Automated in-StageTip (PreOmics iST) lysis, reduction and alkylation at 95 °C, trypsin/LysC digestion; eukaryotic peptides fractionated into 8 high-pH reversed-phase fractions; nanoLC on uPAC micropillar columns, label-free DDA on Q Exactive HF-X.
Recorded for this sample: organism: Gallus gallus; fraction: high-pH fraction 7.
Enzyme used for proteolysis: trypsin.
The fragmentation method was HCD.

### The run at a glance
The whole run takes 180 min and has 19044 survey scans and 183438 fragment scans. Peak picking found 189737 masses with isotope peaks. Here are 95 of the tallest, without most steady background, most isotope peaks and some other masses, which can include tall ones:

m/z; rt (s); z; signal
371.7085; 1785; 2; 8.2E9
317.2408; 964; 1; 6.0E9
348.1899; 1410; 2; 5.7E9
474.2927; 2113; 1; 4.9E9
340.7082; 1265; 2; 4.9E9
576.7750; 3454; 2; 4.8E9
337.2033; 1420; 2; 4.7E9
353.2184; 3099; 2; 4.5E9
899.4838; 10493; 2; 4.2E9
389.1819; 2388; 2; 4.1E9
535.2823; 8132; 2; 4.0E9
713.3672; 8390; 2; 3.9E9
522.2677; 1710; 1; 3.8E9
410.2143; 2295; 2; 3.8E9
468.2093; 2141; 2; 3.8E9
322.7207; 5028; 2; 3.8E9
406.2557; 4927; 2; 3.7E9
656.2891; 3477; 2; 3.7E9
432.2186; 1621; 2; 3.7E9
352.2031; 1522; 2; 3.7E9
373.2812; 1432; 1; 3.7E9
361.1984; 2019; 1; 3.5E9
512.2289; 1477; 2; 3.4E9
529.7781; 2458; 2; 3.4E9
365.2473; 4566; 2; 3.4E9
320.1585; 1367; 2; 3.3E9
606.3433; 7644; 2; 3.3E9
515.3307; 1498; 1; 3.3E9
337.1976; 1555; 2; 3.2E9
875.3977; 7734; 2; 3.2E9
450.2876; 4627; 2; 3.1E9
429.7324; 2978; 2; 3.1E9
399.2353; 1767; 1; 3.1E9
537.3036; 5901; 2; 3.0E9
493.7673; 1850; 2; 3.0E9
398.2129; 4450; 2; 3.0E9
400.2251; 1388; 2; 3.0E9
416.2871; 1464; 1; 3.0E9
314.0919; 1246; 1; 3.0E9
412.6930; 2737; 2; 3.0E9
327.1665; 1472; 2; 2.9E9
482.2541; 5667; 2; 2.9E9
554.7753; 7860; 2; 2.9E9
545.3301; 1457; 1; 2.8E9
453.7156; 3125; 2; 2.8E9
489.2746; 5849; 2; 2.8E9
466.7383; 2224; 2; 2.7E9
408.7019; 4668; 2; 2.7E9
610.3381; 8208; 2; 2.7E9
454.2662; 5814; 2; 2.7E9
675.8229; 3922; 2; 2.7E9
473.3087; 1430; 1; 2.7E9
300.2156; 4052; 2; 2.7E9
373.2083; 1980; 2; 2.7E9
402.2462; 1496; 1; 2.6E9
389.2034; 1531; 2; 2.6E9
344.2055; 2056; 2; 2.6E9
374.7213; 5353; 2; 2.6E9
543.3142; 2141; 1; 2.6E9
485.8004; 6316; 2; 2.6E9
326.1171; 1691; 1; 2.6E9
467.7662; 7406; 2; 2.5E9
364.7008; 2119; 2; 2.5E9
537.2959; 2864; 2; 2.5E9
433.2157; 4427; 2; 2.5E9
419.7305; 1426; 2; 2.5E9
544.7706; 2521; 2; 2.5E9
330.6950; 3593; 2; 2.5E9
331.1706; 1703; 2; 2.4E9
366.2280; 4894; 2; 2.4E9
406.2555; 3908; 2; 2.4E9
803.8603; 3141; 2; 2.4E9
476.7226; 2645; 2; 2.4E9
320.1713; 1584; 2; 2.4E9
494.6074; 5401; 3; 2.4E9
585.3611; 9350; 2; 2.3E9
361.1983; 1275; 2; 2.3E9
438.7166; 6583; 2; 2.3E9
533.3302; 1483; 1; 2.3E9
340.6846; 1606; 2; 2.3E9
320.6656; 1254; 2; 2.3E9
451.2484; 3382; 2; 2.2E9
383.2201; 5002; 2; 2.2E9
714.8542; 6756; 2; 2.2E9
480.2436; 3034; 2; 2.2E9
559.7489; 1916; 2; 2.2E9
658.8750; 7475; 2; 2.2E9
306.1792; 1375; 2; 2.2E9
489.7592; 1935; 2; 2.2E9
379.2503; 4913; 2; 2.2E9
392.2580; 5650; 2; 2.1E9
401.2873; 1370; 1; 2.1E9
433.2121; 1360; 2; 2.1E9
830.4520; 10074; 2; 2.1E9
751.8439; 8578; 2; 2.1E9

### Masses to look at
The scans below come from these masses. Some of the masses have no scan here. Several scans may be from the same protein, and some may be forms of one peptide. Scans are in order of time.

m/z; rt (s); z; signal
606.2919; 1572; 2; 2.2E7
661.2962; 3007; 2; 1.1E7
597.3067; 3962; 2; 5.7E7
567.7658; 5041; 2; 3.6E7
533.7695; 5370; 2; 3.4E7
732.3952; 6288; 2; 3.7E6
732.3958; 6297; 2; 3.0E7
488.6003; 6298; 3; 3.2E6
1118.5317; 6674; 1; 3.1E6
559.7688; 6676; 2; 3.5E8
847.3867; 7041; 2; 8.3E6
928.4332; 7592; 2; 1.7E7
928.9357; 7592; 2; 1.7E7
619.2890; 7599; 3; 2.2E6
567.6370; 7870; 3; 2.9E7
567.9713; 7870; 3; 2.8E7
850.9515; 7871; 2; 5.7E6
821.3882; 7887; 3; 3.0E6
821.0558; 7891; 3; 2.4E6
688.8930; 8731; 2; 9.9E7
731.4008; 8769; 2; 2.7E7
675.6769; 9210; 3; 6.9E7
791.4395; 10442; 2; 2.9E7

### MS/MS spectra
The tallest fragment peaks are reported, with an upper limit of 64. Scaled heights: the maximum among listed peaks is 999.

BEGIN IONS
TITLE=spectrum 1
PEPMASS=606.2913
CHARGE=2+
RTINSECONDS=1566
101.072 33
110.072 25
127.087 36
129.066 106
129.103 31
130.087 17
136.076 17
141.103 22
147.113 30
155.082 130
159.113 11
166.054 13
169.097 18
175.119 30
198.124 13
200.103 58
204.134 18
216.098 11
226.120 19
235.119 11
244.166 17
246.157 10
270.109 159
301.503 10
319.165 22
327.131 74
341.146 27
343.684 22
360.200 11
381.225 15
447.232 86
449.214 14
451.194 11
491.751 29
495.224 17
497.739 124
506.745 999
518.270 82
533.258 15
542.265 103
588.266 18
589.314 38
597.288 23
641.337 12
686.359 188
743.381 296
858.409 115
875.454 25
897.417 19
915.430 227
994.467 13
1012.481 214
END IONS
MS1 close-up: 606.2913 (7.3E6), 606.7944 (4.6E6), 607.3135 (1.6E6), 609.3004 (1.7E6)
Top candidate: GAAPGDGPAASNAR [almost certain, 99%]
Protein: Signal transducer and activator of transcription (STAT6, A0A8V1A4W2)
Annotation:
- a(2), 101.072
- internal PG-28, 127.087
- b(2), 129.066
- internal AP-28, 141.103
- internal PG, 155.082
- internal AP, 169.097
- y(1), 175.119
- b(3), 200.103
- internal APG, 226.120
- y(2), 246.157
- internal PGD, 270.109
- internal PGDG, 327.131
- internal APGD, 341.146
- y(7)^2+, 343.684
- y(3), 360.200
- y(4), 447.232
- y(10)-18^2+, 449.214
- b(6)-18, 451.194
- internal PGDGPA, 495.224
- y(11)-18^2+, 497.739
- y(11)^2+, 506.745
- y(5), 518.270
- y(12)-18^2+, 533.258
- y(12)^2+, 542.265
- parent-18^2+, 597.288
- y(7), 686.359
- y(8), 743.381
- y(9), 858.409
- y(10)-18, 897.417
- y(10), 915.430
- y(11)-18, 994.467
- y(11), 1012.481

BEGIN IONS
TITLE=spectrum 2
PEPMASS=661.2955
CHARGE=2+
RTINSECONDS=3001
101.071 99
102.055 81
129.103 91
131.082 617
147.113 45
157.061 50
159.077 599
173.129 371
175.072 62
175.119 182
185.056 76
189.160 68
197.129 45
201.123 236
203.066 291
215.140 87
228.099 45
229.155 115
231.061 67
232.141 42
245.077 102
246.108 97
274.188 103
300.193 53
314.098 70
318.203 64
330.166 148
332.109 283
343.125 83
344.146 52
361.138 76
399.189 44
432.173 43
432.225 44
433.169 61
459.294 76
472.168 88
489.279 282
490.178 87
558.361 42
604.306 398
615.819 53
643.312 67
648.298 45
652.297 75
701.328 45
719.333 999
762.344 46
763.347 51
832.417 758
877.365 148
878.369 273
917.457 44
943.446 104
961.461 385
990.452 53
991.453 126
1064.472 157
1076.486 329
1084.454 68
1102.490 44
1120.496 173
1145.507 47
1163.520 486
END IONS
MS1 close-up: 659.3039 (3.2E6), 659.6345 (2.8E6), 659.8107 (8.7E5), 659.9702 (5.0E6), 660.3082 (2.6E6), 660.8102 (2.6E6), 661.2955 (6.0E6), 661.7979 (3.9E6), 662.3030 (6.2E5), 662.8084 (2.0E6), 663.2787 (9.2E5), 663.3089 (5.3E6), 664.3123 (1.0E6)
Top candidate: SASDELDDSQVR [almost certain, 99%]
Protein: Vacuolar protein sorting-associated protein 28 homolog (VPS28, Q9UK41, Homo sapiens)
Annotation:
- Imm-Q, 101.071
- Imm-E, 102.055
- a(2), 131.082
- b(2), 159.077
- internal SD-28, 175.072
- y(1), 175.119
- internal SD-18, 185.056
- internal SD, 203.066
- b(3)-18, 228.099
- internal DD, 231.061
- internal DE, 245.077
- b(3), 246.108
- y(2), 274.188
- internal SDE-18, 314.098
- internal SDE, 332.109
- b(4)-18, 343.125
- internal LDD, 344.146
- b(4), 361.138
- b(5)-18, 472.168
- y(4), 489.279
- b(5), 490.178
- y(5), 604.306
- parent-18^2+, 652.297
- y(6)-18, 701.328
- y(6), 719.333
- y(7), 832.417
- y(8)-18, 943.446
- y(8), 961.461
- y(9), 1076.486
- y(10)-18, 1145.507
- y(10), 1163.520

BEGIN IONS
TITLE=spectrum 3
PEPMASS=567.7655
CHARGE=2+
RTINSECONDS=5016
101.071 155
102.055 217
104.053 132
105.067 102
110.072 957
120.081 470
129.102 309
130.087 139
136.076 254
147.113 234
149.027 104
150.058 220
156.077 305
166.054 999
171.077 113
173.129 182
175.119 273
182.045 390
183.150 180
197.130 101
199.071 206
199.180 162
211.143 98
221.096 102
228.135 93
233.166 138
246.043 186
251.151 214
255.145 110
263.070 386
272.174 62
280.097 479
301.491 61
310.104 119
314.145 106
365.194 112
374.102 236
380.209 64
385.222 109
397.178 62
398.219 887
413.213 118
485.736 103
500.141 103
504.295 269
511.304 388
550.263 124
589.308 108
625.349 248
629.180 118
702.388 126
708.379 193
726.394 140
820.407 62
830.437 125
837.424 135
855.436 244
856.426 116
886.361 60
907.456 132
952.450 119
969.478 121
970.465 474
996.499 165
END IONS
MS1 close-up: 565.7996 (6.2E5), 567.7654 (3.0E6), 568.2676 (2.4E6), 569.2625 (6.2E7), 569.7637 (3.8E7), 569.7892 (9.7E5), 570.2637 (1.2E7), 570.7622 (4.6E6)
Top candidate: LFHLNTENM(ox) [almost certain, 99%]
Protein: FAS-associated death domain protein (FADD, F1NKQ7)
Annotation:
- Imm-E, 102.055
- Imm-M, 104.053
- Imm-H, 110.072
- Imm-F, 120.081
- y(1), 166.054
- internal LN, 228.135
- a(2), 233.166
- internal HL, 251.151
- y(2)-17, 263.070
- y(2), 280.097
- internal HLN, 365.194
- b(3)-18, 380.209
- b(3), 398.219
- b(4), 511.304
- b(5), 625.349
- b(6)-18, 708.379
- b(6), 726.394
- b(7)-18, 837.424
- b(7), 855.436
- b(8)-17, 952.450
- b(8), 969.478

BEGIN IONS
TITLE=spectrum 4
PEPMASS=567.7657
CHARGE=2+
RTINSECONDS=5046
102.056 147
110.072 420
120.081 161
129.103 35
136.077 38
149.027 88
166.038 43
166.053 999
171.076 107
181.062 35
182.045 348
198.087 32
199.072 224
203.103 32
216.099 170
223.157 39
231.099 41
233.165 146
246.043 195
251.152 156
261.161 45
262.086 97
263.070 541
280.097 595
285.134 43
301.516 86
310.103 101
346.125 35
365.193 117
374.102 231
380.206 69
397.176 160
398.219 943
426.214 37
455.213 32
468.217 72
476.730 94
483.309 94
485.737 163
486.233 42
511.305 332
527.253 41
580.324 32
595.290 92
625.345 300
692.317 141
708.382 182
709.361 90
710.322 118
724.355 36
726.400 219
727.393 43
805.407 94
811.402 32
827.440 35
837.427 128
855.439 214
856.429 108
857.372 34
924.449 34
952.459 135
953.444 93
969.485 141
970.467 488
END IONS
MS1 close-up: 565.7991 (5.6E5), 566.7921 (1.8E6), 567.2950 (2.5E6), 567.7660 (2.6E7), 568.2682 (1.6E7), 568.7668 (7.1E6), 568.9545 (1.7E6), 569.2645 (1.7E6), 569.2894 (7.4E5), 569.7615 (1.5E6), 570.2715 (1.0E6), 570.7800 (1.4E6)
Same precursor as scan 3. The peaks in common include that scan's b(3), b(4), b(5), b(6), b(7), b(8), y(1) and y(2).
Top candidate: LFHLNTENM(ox) [almost certain, 99%]
Protein: FAS-associated death domain protein (FADD, F1NKQ7)
Annotation:
- Imm-E, 102.056
- Imm-H, 110.072
- Imm-F, 120.081
- y(1), 166.053
- internal TE-28, 203.103
- y(2)-64, 216.099
- internal HL-28, 223.157
- internal TE, 231.099
- a(2), 233.165
- internal HL, 251.152
- b(2), 261.161
- y(2)-18, 262.086
- y(2)-17, 263.070
- y(2), 280.097
- internal FH, 285.134
- internal HLN, 365.193
- b(3)-18, 380.206
- b(3), 398.219
- b(8)-17^2+, 476.730
- a(4), 483.309
- b(4), 511.305
- b(5), 625.345
- b(6)-18, 708.382
- b(6)-17, 709.361
- b(6), 726.400
- a(7), 827.440
- b(7)-18, 837.427
- b(7), 855.439
- b(8)-17, 952.459
- b(8), 969.485

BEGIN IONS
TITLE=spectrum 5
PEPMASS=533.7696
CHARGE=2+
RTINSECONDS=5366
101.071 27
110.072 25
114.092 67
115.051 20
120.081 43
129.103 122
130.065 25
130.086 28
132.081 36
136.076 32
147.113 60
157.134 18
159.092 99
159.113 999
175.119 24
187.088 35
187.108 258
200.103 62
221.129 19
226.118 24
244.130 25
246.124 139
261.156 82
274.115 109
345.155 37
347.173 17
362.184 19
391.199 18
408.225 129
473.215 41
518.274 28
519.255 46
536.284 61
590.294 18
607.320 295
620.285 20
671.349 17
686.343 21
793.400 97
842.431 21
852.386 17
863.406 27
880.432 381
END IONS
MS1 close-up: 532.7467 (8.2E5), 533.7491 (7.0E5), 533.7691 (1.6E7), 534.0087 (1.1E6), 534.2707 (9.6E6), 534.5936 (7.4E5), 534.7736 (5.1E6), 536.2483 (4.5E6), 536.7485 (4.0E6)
Top candidate: SVSWAQFNK [almost certain, 99%]
Protein: Signal transducer and activator of transcription (STAT6, A0A8V1A4W2)
Annotation:
- Imm-Q, 101.071
- Imm-F, 120.081
- y(1)-18, 129.103
- y(1)-17, 130.086
- y(1), 147.113
- Imm-W, 159.092
- a(2), 159.113
- b(2), 187.108
- internal AQ, 200.103
- y(2)-17, 244.130
- y(2), 261.156
- internal SWA, 345.155
- internal AQF, 347.173
- y(3)-17, 391.199
- y(3), 408.225
- internal SWAQ, 473.215
- y(4)-18, 518.274
- y(4)-17, 519.255
- y(4), 536.284
- y(5)-17, 590.294
- y(5), 607.320
- y(6), 793.400
- y(7)-17, 863.406
- y(7), 880.432

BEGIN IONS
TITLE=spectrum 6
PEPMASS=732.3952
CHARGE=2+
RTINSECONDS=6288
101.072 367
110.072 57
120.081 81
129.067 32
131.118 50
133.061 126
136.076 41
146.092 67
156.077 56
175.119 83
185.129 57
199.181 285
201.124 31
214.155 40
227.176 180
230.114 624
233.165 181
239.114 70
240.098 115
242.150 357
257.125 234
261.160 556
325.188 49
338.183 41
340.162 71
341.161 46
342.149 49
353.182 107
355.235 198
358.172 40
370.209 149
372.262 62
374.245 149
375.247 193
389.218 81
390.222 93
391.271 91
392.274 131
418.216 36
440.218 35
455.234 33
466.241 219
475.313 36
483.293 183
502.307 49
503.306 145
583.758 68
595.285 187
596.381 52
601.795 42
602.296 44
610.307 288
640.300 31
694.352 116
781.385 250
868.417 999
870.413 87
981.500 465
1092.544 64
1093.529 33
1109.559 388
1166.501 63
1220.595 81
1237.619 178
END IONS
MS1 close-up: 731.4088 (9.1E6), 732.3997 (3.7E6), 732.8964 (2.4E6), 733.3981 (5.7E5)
Top candidate: ILQQISSVEGAYR [almost certain, 99%]
Protein: Signal transducer and activator of transcription (STAT6, A0A8V1A4W2)
Annotation:
- Imm-Q, 101.072
- internal GA, 129.067
- Imm-Y, 136.076
- y(1), 175.119
- a(2), 199.181
- internal IS, 201.124
- internal LQ-28, 214.155
- b(2), 227.176
- internal LQ, 242.150
- internal QQ, 257.125
- y(2), 338.183
- b(3), 355.235
- internal LQQ, 370.209
- y(4), 466.241
- b(4), 483.293
- y(5), 595.285
- b(5), 596.381
- y(11)-18^2+, 610.307
- y(6), 694.352
- y(7), 781.385
- y(8), 868.417
- y(9), 981.500
- y(10), 1109.559
- y(11)-17, 1220.595
- y(11), 1237.619

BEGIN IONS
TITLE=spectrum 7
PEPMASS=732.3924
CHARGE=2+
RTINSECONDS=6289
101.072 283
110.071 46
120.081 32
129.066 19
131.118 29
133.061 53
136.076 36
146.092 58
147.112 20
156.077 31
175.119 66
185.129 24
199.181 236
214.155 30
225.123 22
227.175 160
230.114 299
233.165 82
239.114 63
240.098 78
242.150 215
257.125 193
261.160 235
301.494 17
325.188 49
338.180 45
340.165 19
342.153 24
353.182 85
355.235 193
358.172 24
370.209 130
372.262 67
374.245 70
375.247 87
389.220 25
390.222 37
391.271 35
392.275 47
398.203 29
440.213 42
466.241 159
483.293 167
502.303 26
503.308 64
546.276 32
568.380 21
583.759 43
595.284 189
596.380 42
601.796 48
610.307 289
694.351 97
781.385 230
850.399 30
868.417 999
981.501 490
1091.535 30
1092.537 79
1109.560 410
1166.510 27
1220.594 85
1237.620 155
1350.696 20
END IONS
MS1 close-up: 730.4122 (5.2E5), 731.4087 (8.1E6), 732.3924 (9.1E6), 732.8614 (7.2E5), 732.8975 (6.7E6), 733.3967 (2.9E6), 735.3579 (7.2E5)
The same precursor as scan 6 and at about the same time. Shared peaks include scan 6's y(4), y(5), y(6), y(7), y(8), y(9), y(10) and y(11).
Top candidate: ILQQISSVEGAYR [highly likely, 90%]
Protein: Signal transducer and activator of transcription (STAT6, A0A8V1A4W2)
Annotation:
- Imm-Q, 101.072
- internal GA, 129.066
- Imm-Y, 136.076
- y(1), 175.119
- a(2), 199.181
- internal LQ-28, 214.155
- b(2), 227.175
- internal LQ, 242.150
- internal QQ, 257.125
- y(2), 338.180
- b(3), 355.235
- internal LQQ, 370.209
- y(4), 466.241
- b(4), 483.293
- y(10)-18^2+, 546.276
- a(5), 568.380
- y(5), 595.284
- b(5), 596.380
- y(11)-18^2+, 610.307
- y(6), 694.351
- y(7), 781.385
- y(8)-18, 850.399
- y(8), 868.417
- y(9), 981.501
- y(10)-17, 1092.537
- y(10), 1109.560
- y(11)-17, 1220.594
- y(11), 1237.620
- y(12), 1350.696

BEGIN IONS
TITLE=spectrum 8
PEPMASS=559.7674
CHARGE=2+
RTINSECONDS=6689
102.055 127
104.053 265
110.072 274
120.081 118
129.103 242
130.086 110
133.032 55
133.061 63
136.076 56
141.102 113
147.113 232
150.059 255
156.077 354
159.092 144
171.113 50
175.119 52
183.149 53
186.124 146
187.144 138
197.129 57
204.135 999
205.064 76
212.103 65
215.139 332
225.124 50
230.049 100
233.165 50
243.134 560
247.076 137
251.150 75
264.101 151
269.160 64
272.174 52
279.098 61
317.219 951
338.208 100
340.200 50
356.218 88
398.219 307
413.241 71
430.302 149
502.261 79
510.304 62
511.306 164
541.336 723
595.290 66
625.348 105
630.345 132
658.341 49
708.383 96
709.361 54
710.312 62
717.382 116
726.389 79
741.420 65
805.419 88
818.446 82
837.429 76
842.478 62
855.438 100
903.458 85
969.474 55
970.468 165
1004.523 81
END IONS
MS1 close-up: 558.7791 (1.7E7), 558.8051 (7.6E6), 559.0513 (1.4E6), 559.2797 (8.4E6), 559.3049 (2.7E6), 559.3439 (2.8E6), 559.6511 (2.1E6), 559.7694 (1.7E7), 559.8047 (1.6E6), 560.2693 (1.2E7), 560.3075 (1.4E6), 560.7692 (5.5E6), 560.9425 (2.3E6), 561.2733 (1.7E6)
Relative to scan 3, this peptide measures about 16.00 Da lighter. Shared peaks include scan 3's b(3), b(4), b(5), b(6), b(7) and b(8). Moved by the same mass: that scan's y(1) to 150.059, y(2) to 264.101.
Top candidate: LFHLNTENM [almost certain, 99%]
Protein: FAS-associated death domain protein (FADD, F1NKQ7)
Annotation:
- Imm-E, 102.055
- Imm-M, 104.053
- Imm-H, 110.072
- Imm-F, 120.081
- y(1), 150.059
- a(2), 233.165
- y(2)-17, 247.076
- y(2), 264.101
- b(3), 398.219
- b(4), 511.306
- b(5), 625.348
- b(6)-18, 708.383
- b(6)-17, 709.361
- b(6), 726.389
- b(7)-18, 837.429
- b(7), 855.438
- b(8), 969.474

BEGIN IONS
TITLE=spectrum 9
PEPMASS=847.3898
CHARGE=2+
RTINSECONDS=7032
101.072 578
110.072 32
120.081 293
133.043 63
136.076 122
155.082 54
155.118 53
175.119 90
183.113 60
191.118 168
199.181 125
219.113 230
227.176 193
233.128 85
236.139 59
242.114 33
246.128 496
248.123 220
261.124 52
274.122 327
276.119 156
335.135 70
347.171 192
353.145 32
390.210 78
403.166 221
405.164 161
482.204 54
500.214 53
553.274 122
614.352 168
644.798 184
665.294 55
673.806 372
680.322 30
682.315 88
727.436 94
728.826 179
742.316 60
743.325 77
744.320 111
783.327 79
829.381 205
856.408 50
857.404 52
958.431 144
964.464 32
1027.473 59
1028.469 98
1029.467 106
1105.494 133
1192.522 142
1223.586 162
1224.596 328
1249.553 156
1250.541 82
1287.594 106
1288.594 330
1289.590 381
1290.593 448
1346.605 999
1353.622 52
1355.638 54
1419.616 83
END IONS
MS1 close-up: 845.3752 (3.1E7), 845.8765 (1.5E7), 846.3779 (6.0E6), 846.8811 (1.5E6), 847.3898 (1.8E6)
Top candidate: unidentified

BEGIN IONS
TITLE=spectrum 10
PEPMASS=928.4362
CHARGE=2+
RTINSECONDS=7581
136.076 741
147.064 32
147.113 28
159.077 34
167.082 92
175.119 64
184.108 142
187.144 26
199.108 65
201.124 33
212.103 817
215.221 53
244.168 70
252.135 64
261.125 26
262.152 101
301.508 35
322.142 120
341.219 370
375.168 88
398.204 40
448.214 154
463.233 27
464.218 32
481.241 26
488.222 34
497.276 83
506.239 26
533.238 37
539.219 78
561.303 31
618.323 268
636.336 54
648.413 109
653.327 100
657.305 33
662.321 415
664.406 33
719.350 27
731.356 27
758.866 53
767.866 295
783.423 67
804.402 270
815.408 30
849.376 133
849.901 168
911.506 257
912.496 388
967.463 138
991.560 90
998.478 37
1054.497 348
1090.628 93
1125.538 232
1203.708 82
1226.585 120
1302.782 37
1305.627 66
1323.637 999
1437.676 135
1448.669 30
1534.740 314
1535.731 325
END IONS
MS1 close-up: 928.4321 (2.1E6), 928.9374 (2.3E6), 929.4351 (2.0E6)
Top candidate: SAYPNPTASYWGLGESR [almost certain, 99%]
Protein: Signal transducer and activator of transcription (STAT6, A0A8V1A4W2)
Annotation:
- Imm-Y, 136.076
- b(2), 159.077
- y(1), 175.119
- internal PN-28, 184.108
- internal PT, 199.108
- internal PN, 212.103
- internal YP, 261.125
- y(2), 262.152
- b(3), 322.142
- internal YPN, 375.168
- y(4), 448.214
- internal PNPTA, 481.241
- b(5), 533.238
- y(5), 561.303
- y(6), 618.323
- y(12)-18^2+, 653.327
- y(12)^2+, 662.321
- y(13)^2+, 719.350
- y(14)-18^2+, 758.866
- y(14)^2+, 767.866
- y(7), 804.402
- y(8), 967.463
- y(9), 1054.497
- y(10), 1125.538
- y(11), 1226.585
- y(12)-18, 1305.627
- y(12), 1323.637
- y(13), 1437.676
- b(14)-17, 1448.669
- y(14), 1534.740
- y(14) M+1, 1535.731

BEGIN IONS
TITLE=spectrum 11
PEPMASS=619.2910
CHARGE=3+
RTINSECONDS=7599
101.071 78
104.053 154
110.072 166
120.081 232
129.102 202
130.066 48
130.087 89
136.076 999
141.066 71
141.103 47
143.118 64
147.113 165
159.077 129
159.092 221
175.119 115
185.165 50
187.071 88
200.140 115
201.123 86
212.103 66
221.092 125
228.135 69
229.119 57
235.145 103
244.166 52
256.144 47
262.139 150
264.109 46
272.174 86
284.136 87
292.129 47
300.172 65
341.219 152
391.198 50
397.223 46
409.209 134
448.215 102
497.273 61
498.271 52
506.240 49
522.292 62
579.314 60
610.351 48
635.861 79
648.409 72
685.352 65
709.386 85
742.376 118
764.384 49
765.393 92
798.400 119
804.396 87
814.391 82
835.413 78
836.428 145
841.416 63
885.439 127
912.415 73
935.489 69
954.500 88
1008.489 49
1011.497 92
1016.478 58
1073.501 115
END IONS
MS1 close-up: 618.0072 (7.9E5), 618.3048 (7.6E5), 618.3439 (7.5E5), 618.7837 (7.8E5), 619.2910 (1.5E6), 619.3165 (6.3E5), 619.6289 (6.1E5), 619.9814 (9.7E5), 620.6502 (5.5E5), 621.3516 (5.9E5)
Same neutral mass as scan 10, at another charge and at about the same time. The peaks in common include that scan's b(2), y(1), y(4) and y(7).
Top candidate: SAYPNPTASYWGLGESR [highly likely, 90%]
Protein: Signal transducer and activator of transcription (STAT6, A0A8V1A4W2)
Annotation:
- Imm-Y, 136.076
- b(2)-18, 141.066
- b(2), 159.077
- Imm-W, 159.092
- y(1), 175.119
- internal GLG, 228.135
- y(3), 391.198
- y(4), 448.215
- y(7), 804.396
Further peaks fit a co-eluting peptide: YGMAEYLFDK/2 at m/z 618.78, with y(1) 147.113, b(2) 221.092, y(2) 262.139, y(3) 409.209, y(4) 522.292, y(5) 685.352, y(7) 885.439, y(8) 1016.478, y(9) 1073.501

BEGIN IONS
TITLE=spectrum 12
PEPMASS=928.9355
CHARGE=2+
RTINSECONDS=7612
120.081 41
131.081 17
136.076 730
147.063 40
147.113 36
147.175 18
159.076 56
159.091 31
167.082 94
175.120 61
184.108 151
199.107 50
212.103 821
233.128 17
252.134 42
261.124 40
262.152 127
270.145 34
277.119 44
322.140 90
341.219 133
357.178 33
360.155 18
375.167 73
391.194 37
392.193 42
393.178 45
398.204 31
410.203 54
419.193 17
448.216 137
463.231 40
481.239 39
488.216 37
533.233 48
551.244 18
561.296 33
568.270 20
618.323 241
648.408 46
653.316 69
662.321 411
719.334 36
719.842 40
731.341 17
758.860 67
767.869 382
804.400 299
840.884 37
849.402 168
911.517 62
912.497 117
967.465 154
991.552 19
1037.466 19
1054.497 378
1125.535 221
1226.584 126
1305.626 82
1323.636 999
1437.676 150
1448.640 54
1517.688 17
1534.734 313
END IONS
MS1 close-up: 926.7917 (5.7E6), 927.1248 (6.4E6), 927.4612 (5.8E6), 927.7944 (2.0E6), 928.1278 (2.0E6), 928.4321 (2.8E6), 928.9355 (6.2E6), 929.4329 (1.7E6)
Top candidate: SAYPNPTASYWGLGESR via the M+1 peak [almost certain, 99%]
Protein: Signal transducer and activator of transcription (STAT6, A0A8V1A4W2)
Annotation:
- a(2), 131.081
- Imm-Y, 136.076
- b(2), 159.076
- Imm-W, 159.091
- y(1), 175.120
- internal PN-28, 184.108
- internal PT, 199.107
- internal PN, 212.103
- internal YP-28, 233.128
- internal PTA-18, 252.134
- internal YP, 261.124
- y(2), 262.152
- internal PTA, 270.145
- b(3), 322.140
- internal PTAS, 357.178
- internal YPN, 375.167
- y(3), 391.194
- internal PNPT, 410.203
- b(4), 419.193
- y(4), 448.216
- internal PNPTA, 481.239
- b(5), 533.233
- y(5), 561.296
- internal PNPTAS, 568.270
- y(6), 618.323
- y(12)-18^2+, 653.316
- y(12)^2+, 662.321
- b(7), 731.341
- y(14)-18^2+, 758.860
- y(14)^2+, 767.869
- y(7), 804.400
- y(15)-17^2+, 840.884
- y(15)^2+, 849.402
- y(8), 967.465
- y(9)-17, 1037.466
- y(9), 1054.497
- y(10), 1125.535
- y(11), 1226.584
- y(12)-18, 1305.626
- y(12), 1323.636
- y(13), 1437.676
- b(14)-17, 1448.640
- y(14), 1534.734

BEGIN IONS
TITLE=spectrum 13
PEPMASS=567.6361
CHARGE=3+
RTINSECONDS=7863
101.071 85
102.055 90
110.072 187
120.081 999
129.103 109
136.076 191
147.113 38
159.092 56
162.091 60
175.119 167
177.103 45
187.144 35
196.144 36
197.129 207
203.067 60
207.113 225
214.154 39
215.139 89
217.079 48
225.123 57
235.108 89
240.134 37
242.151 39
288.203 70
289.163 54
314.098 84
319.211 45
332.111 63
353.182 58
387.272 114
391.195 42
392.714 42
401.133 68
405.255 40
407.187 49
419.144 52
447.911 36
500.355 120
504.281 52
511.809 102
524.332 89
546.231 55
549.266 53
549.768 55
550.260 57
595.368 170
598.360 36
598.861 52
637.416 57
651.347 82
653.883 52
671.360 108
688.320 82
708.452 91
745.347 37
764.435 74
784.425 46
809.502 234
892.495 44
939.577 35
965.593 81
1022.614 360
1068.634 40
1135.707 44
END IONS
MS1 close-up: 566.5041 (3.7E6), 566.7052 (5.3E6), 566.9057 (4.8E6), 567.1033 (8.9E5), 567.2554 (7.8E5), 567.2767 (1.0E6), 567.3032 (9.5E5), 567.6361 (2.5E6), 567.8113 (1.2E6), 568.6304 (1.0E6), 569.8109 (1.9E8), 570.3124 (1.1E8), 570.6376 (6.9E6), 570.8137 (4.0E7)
Top candidate: FSDSEIGGVTIAHVIR [almost certain, 99%]
Protein: Signal transducer and activator of transcription (STAT6, A0A8V1A4W2)
Annotation:
- Imm-E, 102.055
- Imm-H, 110.072
- Imm-F, 120.081
- y(1), 175.119
- internal TI-28, 187.144
- internal TI-18, 197.129
- internal SD, 203.067
- a(2), 207.113
- internal TI, 215.139
- b(2), 235.108
- y(2), 288.203
- internal DSE-18, 314.098
- internal DSE, 332.111
- y(3), 387.272
- y(7)^2+, 405.255
- internal SDSE, 419.144
- y(10)^2+, 511.809
- y(4), 524.332
- y(5), 595.368
- y(6), 708.452
- y(7), 809.502
- y(9), 965.593
- y(10), 1022.614
- y(11), 1135.707

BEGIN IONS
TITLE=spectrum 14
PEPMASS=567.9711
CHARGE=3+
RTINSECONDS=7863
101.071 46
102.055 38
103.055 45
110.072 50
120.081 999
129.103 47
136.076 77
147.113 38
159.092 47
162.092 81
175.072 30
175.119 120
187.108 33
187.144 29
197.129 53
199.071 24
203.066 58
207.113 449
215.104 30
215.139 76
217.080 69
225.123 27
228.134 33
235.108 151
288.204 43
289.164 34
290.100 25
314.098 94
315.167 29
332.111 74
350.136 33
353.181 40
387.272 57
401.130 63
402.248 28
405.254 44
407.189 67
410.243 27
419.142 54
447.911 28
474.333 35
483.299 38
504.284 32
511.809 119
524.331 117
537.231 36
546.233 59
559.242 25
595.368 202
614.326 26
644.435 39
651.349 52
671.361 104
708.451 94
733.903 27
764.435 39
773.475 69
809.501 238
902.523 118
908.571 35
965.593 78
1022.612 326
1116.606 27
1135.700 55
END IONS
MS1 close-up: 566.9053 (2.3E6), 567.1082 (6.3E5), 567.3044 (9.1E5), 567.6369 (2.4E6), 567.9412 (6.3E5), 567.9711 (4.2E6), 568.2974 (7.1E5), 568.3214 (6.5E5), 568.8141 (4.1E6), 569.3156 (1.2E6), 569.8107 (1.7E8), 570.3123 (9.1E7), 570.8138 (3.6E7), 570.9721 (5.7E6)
Top candidate: FSDSEIGGVTIAHVIR via the M+1 peak [almost certain, 99%]
Protein: Signal transducer and activator of transcription (STAT6, A0A8V1A4W2)
Annotation:
- Imm-E, 102.055
- Imm-H, 110.072
- Imm-F, 120.081
- internal SD-28, 175.072
- y(1), 175.119
- internal TI-28, 187.144
- internal TI-18, 197.129
- internal SD, 203.066
- a(2), 207.113
- internal TI, 215.139
- internal IGG, 228.134
- b(2), 235.108
- y(2), 288.204
- internal SDS, 290.100
- internal DSE-18, 314.098
- internal GGVT, 315.167
- internal DSE, 332.111
- b(3), 350.136
- y(3), 387.272
- y(7)^2+, 405.254
- internal SDSE, 419.142
- y(9)^2+, 483.299
- y(10)^2+, 511.809
- y(4), 524.331
- y(5), 595.368
- y(6), 708.451
- y(14)^2+, 733.903
- y(7), 809.501
- y(8), 908.571
- y(9), 965.593
- y(10), 1022.612
- y(11), 1135.700

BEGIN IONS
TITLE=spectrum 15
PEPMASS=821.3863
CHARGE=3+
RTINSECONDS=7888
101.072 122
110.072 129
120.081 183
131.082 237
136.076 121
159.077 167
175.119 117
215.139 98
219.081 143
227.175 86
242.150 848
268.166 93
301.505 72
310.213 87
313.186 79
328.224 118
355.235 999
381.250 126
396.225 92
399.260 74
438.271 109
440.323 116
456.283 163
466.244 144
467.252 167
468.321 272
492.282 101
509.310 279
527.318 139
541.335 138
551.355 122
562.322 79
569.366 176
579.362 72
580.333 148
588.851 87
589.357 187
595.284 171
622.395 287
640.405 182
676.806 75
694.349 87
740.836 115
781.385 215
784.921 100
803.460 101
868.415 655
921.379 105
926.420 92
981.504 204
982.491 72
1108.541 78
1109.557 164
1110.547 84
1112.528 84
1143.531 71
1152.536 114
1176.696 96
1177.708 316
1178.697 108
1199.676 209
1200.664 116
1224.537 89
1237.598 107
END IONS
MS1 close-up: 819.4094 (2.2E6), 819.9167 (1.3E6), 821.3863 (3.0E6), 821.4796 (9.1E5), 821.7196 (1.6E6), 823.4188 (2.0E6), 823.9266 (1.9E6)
Top candidate: SAGGDGQQC(cam)HILQQISSVEGAYR via the M+1 peak [highly likely, 85%] or something unlisted [less likely, 15%]
Protein: Signal transducer and activator of transcription (STAT6, A0A8V1A4W2)
Annotation:
- Imm-Q, 101.072
- Imm-H, 110.072
- a(2), 131.082
- Imm-Y, 136.076
- b(2), 159.077
- y(1), 175.119
- internal ILQ, 355.235
- y(4), 466.244
- y(5), 595.284
- b(13)^2+, 676.806
- y(6), 694.349
- b(14)^2+, 740.836
- y(7), 781.385
- y(8), 868.415
- y(9), 981.504
- y(10), 1109.557
- y(21)-17^2+, 1143.531
- b(12), 1224.537
- y(11), 1237.598

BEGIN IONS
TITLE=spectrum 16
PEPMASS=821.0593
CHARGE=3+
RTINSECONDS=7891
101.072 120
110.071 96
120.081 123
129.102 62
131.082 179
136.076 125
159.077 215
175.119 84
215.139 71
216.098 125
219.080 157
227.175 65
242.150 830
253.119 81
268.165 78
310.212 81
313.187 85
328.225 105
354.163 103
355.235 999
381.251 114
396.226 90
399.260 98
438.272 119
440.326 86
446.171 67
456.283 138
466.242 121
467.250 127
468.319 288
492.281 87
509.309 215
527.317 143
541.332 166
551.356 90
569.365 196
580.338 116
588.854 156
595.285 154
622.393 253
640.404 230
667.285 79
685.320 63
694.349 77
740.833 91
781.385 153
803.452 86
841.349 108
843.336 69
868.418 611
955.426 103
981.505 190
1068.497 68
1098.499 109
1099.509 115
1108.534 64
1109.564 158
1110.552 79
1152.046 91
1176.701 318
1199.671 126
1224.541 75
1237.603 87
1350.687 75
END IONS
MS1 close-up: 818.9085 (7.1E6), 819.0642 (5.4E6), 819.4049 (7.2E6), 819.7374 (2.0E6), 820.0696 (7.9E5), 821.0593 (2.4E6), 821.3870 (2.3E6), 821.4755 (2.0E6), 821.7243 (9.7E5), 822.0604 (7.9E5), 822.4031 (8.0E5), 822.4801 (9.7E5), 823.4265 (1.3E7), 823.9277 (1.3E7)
Compared with scan 6, the neutral mass is about 997.38 Da heavier. Recurring here: scan 6's y(1), y(4), y(5), y(6), y(7), y(8), y(9) and y(10). Shifted by that mass: scan 6's b(2) to 1224.541 (b(12) here).
Top candidate: SAGGDGQQC(cam)HILQQISSVEGAYR [almost certain, 99%]
Protein: Signal transducer and activator of transcription (STAT6, A0A8V1A4W2)
Annotation:
- Imm-Q, 101.072
- Imm-H, 110.071
- a(2), 131.082
- Imm-Y, 136.076
- b(2), 159.077
- y(1), 175.119
- b(3), 216.098
- internal ILQ, 355.235
- y(4), 466.242
- y(5), 595.285
- y(6), 694.349
- b(14)^2+, 740.833
- y(7), 781.385
- y(8), 868.418
- y(9), 981.505
- y(10), 1109.564
- y(21)^2+, 1152.046
- b(12), 1224.541
- y(12), 1350.687

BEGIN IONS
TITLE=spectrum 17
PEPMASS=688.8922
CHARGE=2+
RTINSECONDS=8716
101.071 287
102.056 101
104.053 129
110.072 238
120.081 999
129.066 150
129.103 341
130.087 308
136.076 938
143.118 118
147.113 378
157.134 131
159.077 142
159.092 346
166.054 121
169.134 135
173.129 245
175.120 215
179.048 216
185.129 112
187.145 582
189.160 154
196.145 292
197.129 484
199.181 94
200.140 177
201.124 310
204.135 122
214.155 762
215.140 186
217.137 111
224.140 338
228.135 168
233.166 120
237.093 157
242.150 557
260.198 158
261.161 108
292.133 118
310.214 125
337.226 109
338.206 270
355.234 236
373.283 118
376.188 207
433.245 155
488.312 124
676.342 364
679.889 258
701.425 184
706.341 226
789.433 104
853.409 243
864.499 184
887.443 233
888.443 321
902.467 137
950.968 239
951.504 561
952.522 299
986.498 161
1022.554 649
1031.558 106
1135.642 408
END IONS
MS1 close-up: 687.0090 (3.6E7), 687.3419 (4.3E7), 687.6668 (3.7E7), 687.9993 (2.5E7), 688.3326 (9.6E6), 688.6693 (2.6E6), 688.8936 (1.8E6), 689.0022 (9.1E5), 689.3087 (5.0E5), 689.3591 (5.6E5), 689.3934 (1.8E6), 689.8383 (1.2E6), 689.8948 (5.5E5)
Top candidate: QLIASYNVDLLK [almost certain, 99%]
Protein: FAS-associated death domain protein (FADD, F1NKQ7)
Annotation:
- a(1), 101.071
- y(1)-18, 129.103
- y(1)-17, 130.087
- Imm-Y, 136.076
- y(1), 147.113
- internal IA-28, 157.134
- internal AS, 159.077
- internal IA, 185.129
- a(2), 214.155
- b(2)-18, 224.140
- b(2), 242.150
- y(2), 260.198
- b(3)-18, 337.226
- b(3)-17, 338.206
- b(3), 355.234
- y(3), 373.283
- y(4), 488.312
- parent-18^2+, 679.889
- y(6), 701.425
- y(7), 864.499
- y(8), 951.504
- b(9)-18, 986.498
- y(9), 1022.554
- y(10), 1135.642

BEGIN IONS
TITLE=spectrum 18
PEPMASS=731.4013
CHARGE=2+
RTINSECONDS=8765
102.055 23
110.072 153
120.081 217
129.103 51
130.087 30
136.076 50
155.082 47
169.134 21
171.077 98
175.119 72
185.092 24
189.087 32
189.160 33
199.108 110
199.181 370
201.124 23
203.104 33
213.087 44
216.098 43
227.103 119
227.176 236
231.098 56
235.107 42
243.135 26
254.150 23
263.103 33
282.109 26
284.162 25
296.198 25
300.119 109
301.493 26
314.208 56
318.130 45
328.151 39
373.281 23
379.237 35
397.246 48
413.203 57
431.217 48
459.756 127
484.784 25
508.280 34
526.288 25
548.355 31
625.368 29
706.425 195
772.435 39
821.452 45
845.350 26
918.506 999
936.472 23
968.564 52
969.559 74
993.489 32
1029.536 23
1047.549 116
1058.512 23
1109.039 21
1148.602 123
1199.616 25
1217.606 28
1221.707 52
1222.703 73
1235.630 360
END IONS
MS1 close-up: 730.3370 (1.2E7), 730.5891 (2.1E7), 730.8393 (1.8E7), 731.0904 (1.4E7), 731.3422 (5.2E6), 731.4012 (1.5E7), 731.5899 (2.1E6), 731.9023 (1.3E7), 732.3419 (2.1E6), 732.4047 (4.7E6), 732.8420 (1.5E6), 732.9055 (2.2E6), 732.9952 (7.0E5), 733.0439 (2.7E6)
Top candidate: LLSTEPDGTFLLR [almost certain, 99%]
Protein: Signal transducer and activator of transcription (STAT6, A0A8V1A4W2)
Annotation:
- Imm-E, 102.055
- Imm-F, 120.081
- internal ST-18, 171.077
- y(1), 175.119
- internal PD-28, 185.092
- internal ST, 189.087
- internal EP-28, 199.108
- a(2), 199.181
- internal LS, 201.124
- internal TE-28, 203.104
- internal PD, 213.087
- internal EP, 227.103
- b(2), 227.176
- internal TE, 231.098
- b(3)-18, 296.198
- internal STE-18, 300.119
- b(3), 314.208
- internal STE, 318.130
- internal TEP, 328.151
- b(4)-18, 397.246
- internal LSTE, 431.217
- y(8)^2+, 459.756
- b(5)-18, 526.288
- y(4), 548.355
- y(6), 706.425
- y(7), 821.452
- y(8), 918.506
- y(9)-18, 1029.536
- y(9), 1047.549
- y(10), 1148.602
- y(11), 1235.630

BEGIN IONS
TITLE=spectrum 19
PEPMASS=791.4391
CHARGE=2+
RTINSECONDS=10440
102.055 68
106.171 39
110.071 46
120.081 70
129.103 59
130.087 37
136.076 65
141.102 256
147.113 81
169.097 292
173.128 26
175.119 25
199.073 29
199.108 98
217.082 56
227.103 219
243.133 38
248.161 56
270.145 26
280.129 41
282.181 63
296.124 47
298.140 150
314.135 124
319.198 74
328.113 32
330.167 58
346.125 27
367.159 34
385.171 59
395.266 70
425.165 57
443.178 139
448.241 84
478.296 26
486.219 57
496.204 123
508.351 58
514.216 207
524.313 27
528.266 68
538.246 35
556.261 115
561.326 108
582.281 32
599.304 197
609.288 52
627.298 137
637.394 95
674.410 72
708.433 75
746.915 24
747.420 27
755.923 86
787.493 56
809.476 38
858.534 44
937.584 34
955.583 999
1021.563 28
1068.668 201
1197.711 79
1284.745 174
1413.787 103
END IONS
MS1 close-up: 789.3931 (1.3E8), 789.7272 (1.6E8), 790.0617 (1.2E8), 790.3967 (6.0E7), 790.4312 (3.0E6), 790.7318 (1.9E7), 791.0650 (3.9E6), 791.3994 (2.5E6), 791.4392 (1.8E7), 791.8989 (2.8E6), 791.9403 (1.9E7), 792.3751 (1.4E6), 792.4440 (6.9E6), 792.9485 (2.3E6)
Top candidate: APESELPALLLEATK [almost certain, 99%]
Protein: Signal transducer and activator of transcription (STAT6, A0A8V1A4W2)
Annotation:
- Imm-E, 102.055
- y(1)-18, 129.103
- y(1)-17, 130.087
- a(2), 141.102
- y(1), 147.113
- b(2), 169.097
- internal ES-18, 199.073
- internal PE-28, 199.108
- internal ES, 217.082
- internal PE, 227.103
- internal EL, 243.133
- y(2), 248.161
- a(3), 270.145
- b(3)-18, 280.129
- internal LPA, 282.181
- internal PES-18, 296.124
- b(3), 298.140
- internal PES, 314.135
- y(3), 319.198
- internal ESE-18, 328.113
- internal SEL, 330.167
- internal ESE, 346.125
- b(4)-18, 367.159
- b(4), 385.171
- internal LPAL, 395.266
- internal PESE, 443.178
- y(4), 448.241
- y(9)^2+, 478.296
- a(5), 486.219
- b(5)-18, 496.204
- internal PALLL, 508.351
- b(5), 514.216
- internal PESEL, 556.261
- y(5), 561.326
- a(6), 599.304
- b(6)-18, 609.288
- b(6), 627.298
- internal PALLLE, 637.394
- y(6), 674.410
- y(14)-18^2+, 746.915
- y(14)-18^2+ M+1, 747.420
- y(14)^2+, 755.923
- y(7), 787.493
- y(8), 858.534
- y(9), 955.583
- b(10), 1021.563
- y(10), 1068.668
- y(11), 1197.711
- y(12), 1284.745
- y(13), 1413.787

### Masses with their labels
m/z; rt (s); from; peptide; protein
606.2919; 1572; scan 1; GAAPGDGPAASNAR; STAT6
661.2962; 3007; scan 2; SASDELDDSQVR; VPS28
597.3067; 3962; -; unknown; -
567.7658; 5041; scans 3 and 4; LFHLNTENM(ox); FADD
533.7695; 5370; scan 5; SVSWAQFNK; STAT6
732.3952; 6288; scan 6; ILQQISSVEGAYR; STAT6
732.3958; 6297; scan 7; ILQQISSVEGAYR; STAT6
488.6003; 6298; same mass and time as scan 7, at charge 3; ILQQISSVEGAYR; STAT6
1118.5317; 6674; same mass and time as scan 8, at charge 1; LFHLNTENM; FADD
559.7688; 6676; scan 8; LFHLNTENM; FADD
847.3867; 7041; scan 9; unknown; -
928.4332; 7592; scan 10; SAYPNPTASYWGLGESR; STAT6
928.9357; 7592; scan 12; SAYPNPTASYWGLGESR via the M+1 peak; STAT6
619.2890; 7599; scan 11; SAYPNPTASYWGLGESR; STAT6
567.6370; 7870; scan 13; FSDSEIGGVTIAHVIR; STAT6
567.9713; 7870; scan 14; FSDSEIGGVTIAHVIR via the M+1 peak; STAT6
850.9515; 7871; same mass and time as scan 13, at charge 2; FSDSEIGGVTIAHVIR; STAT6
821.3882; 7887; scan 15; SAGGDGQQC(cam)HILQQISSVEGAYR via the M+1 peak; STAT6
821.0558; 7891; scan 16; SAGGDGQQC(cam)HILQQISSVEGAYR; STAT6
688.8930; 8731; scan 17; QLIASYNVDLLK; FADD
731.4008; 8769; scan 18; LLSTEPDGTFLLR; STAT6
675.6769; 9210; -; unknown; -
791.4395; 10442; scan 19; APESELPALLLEATK; STAT6

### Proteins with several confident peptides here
- Scans 1, 5, 6, 7, 10, 11, 12, 13, 14, 15, 16, 18 and 19: 8 peptides of Signal transducer and activator of transcription (STAT6, A0A8V1A4W2). These scans cover residues 202-224, 286-299, 309-323, 631-639, 685-713 and 976-992 of its 1002 residues.
- Scans 3, 4, 8 and 17: 2 peptides of FAS-associated death domain protein (FADD, F1NKQ7). These scans cover residues 53-64 and 187-195 of its 195 residues.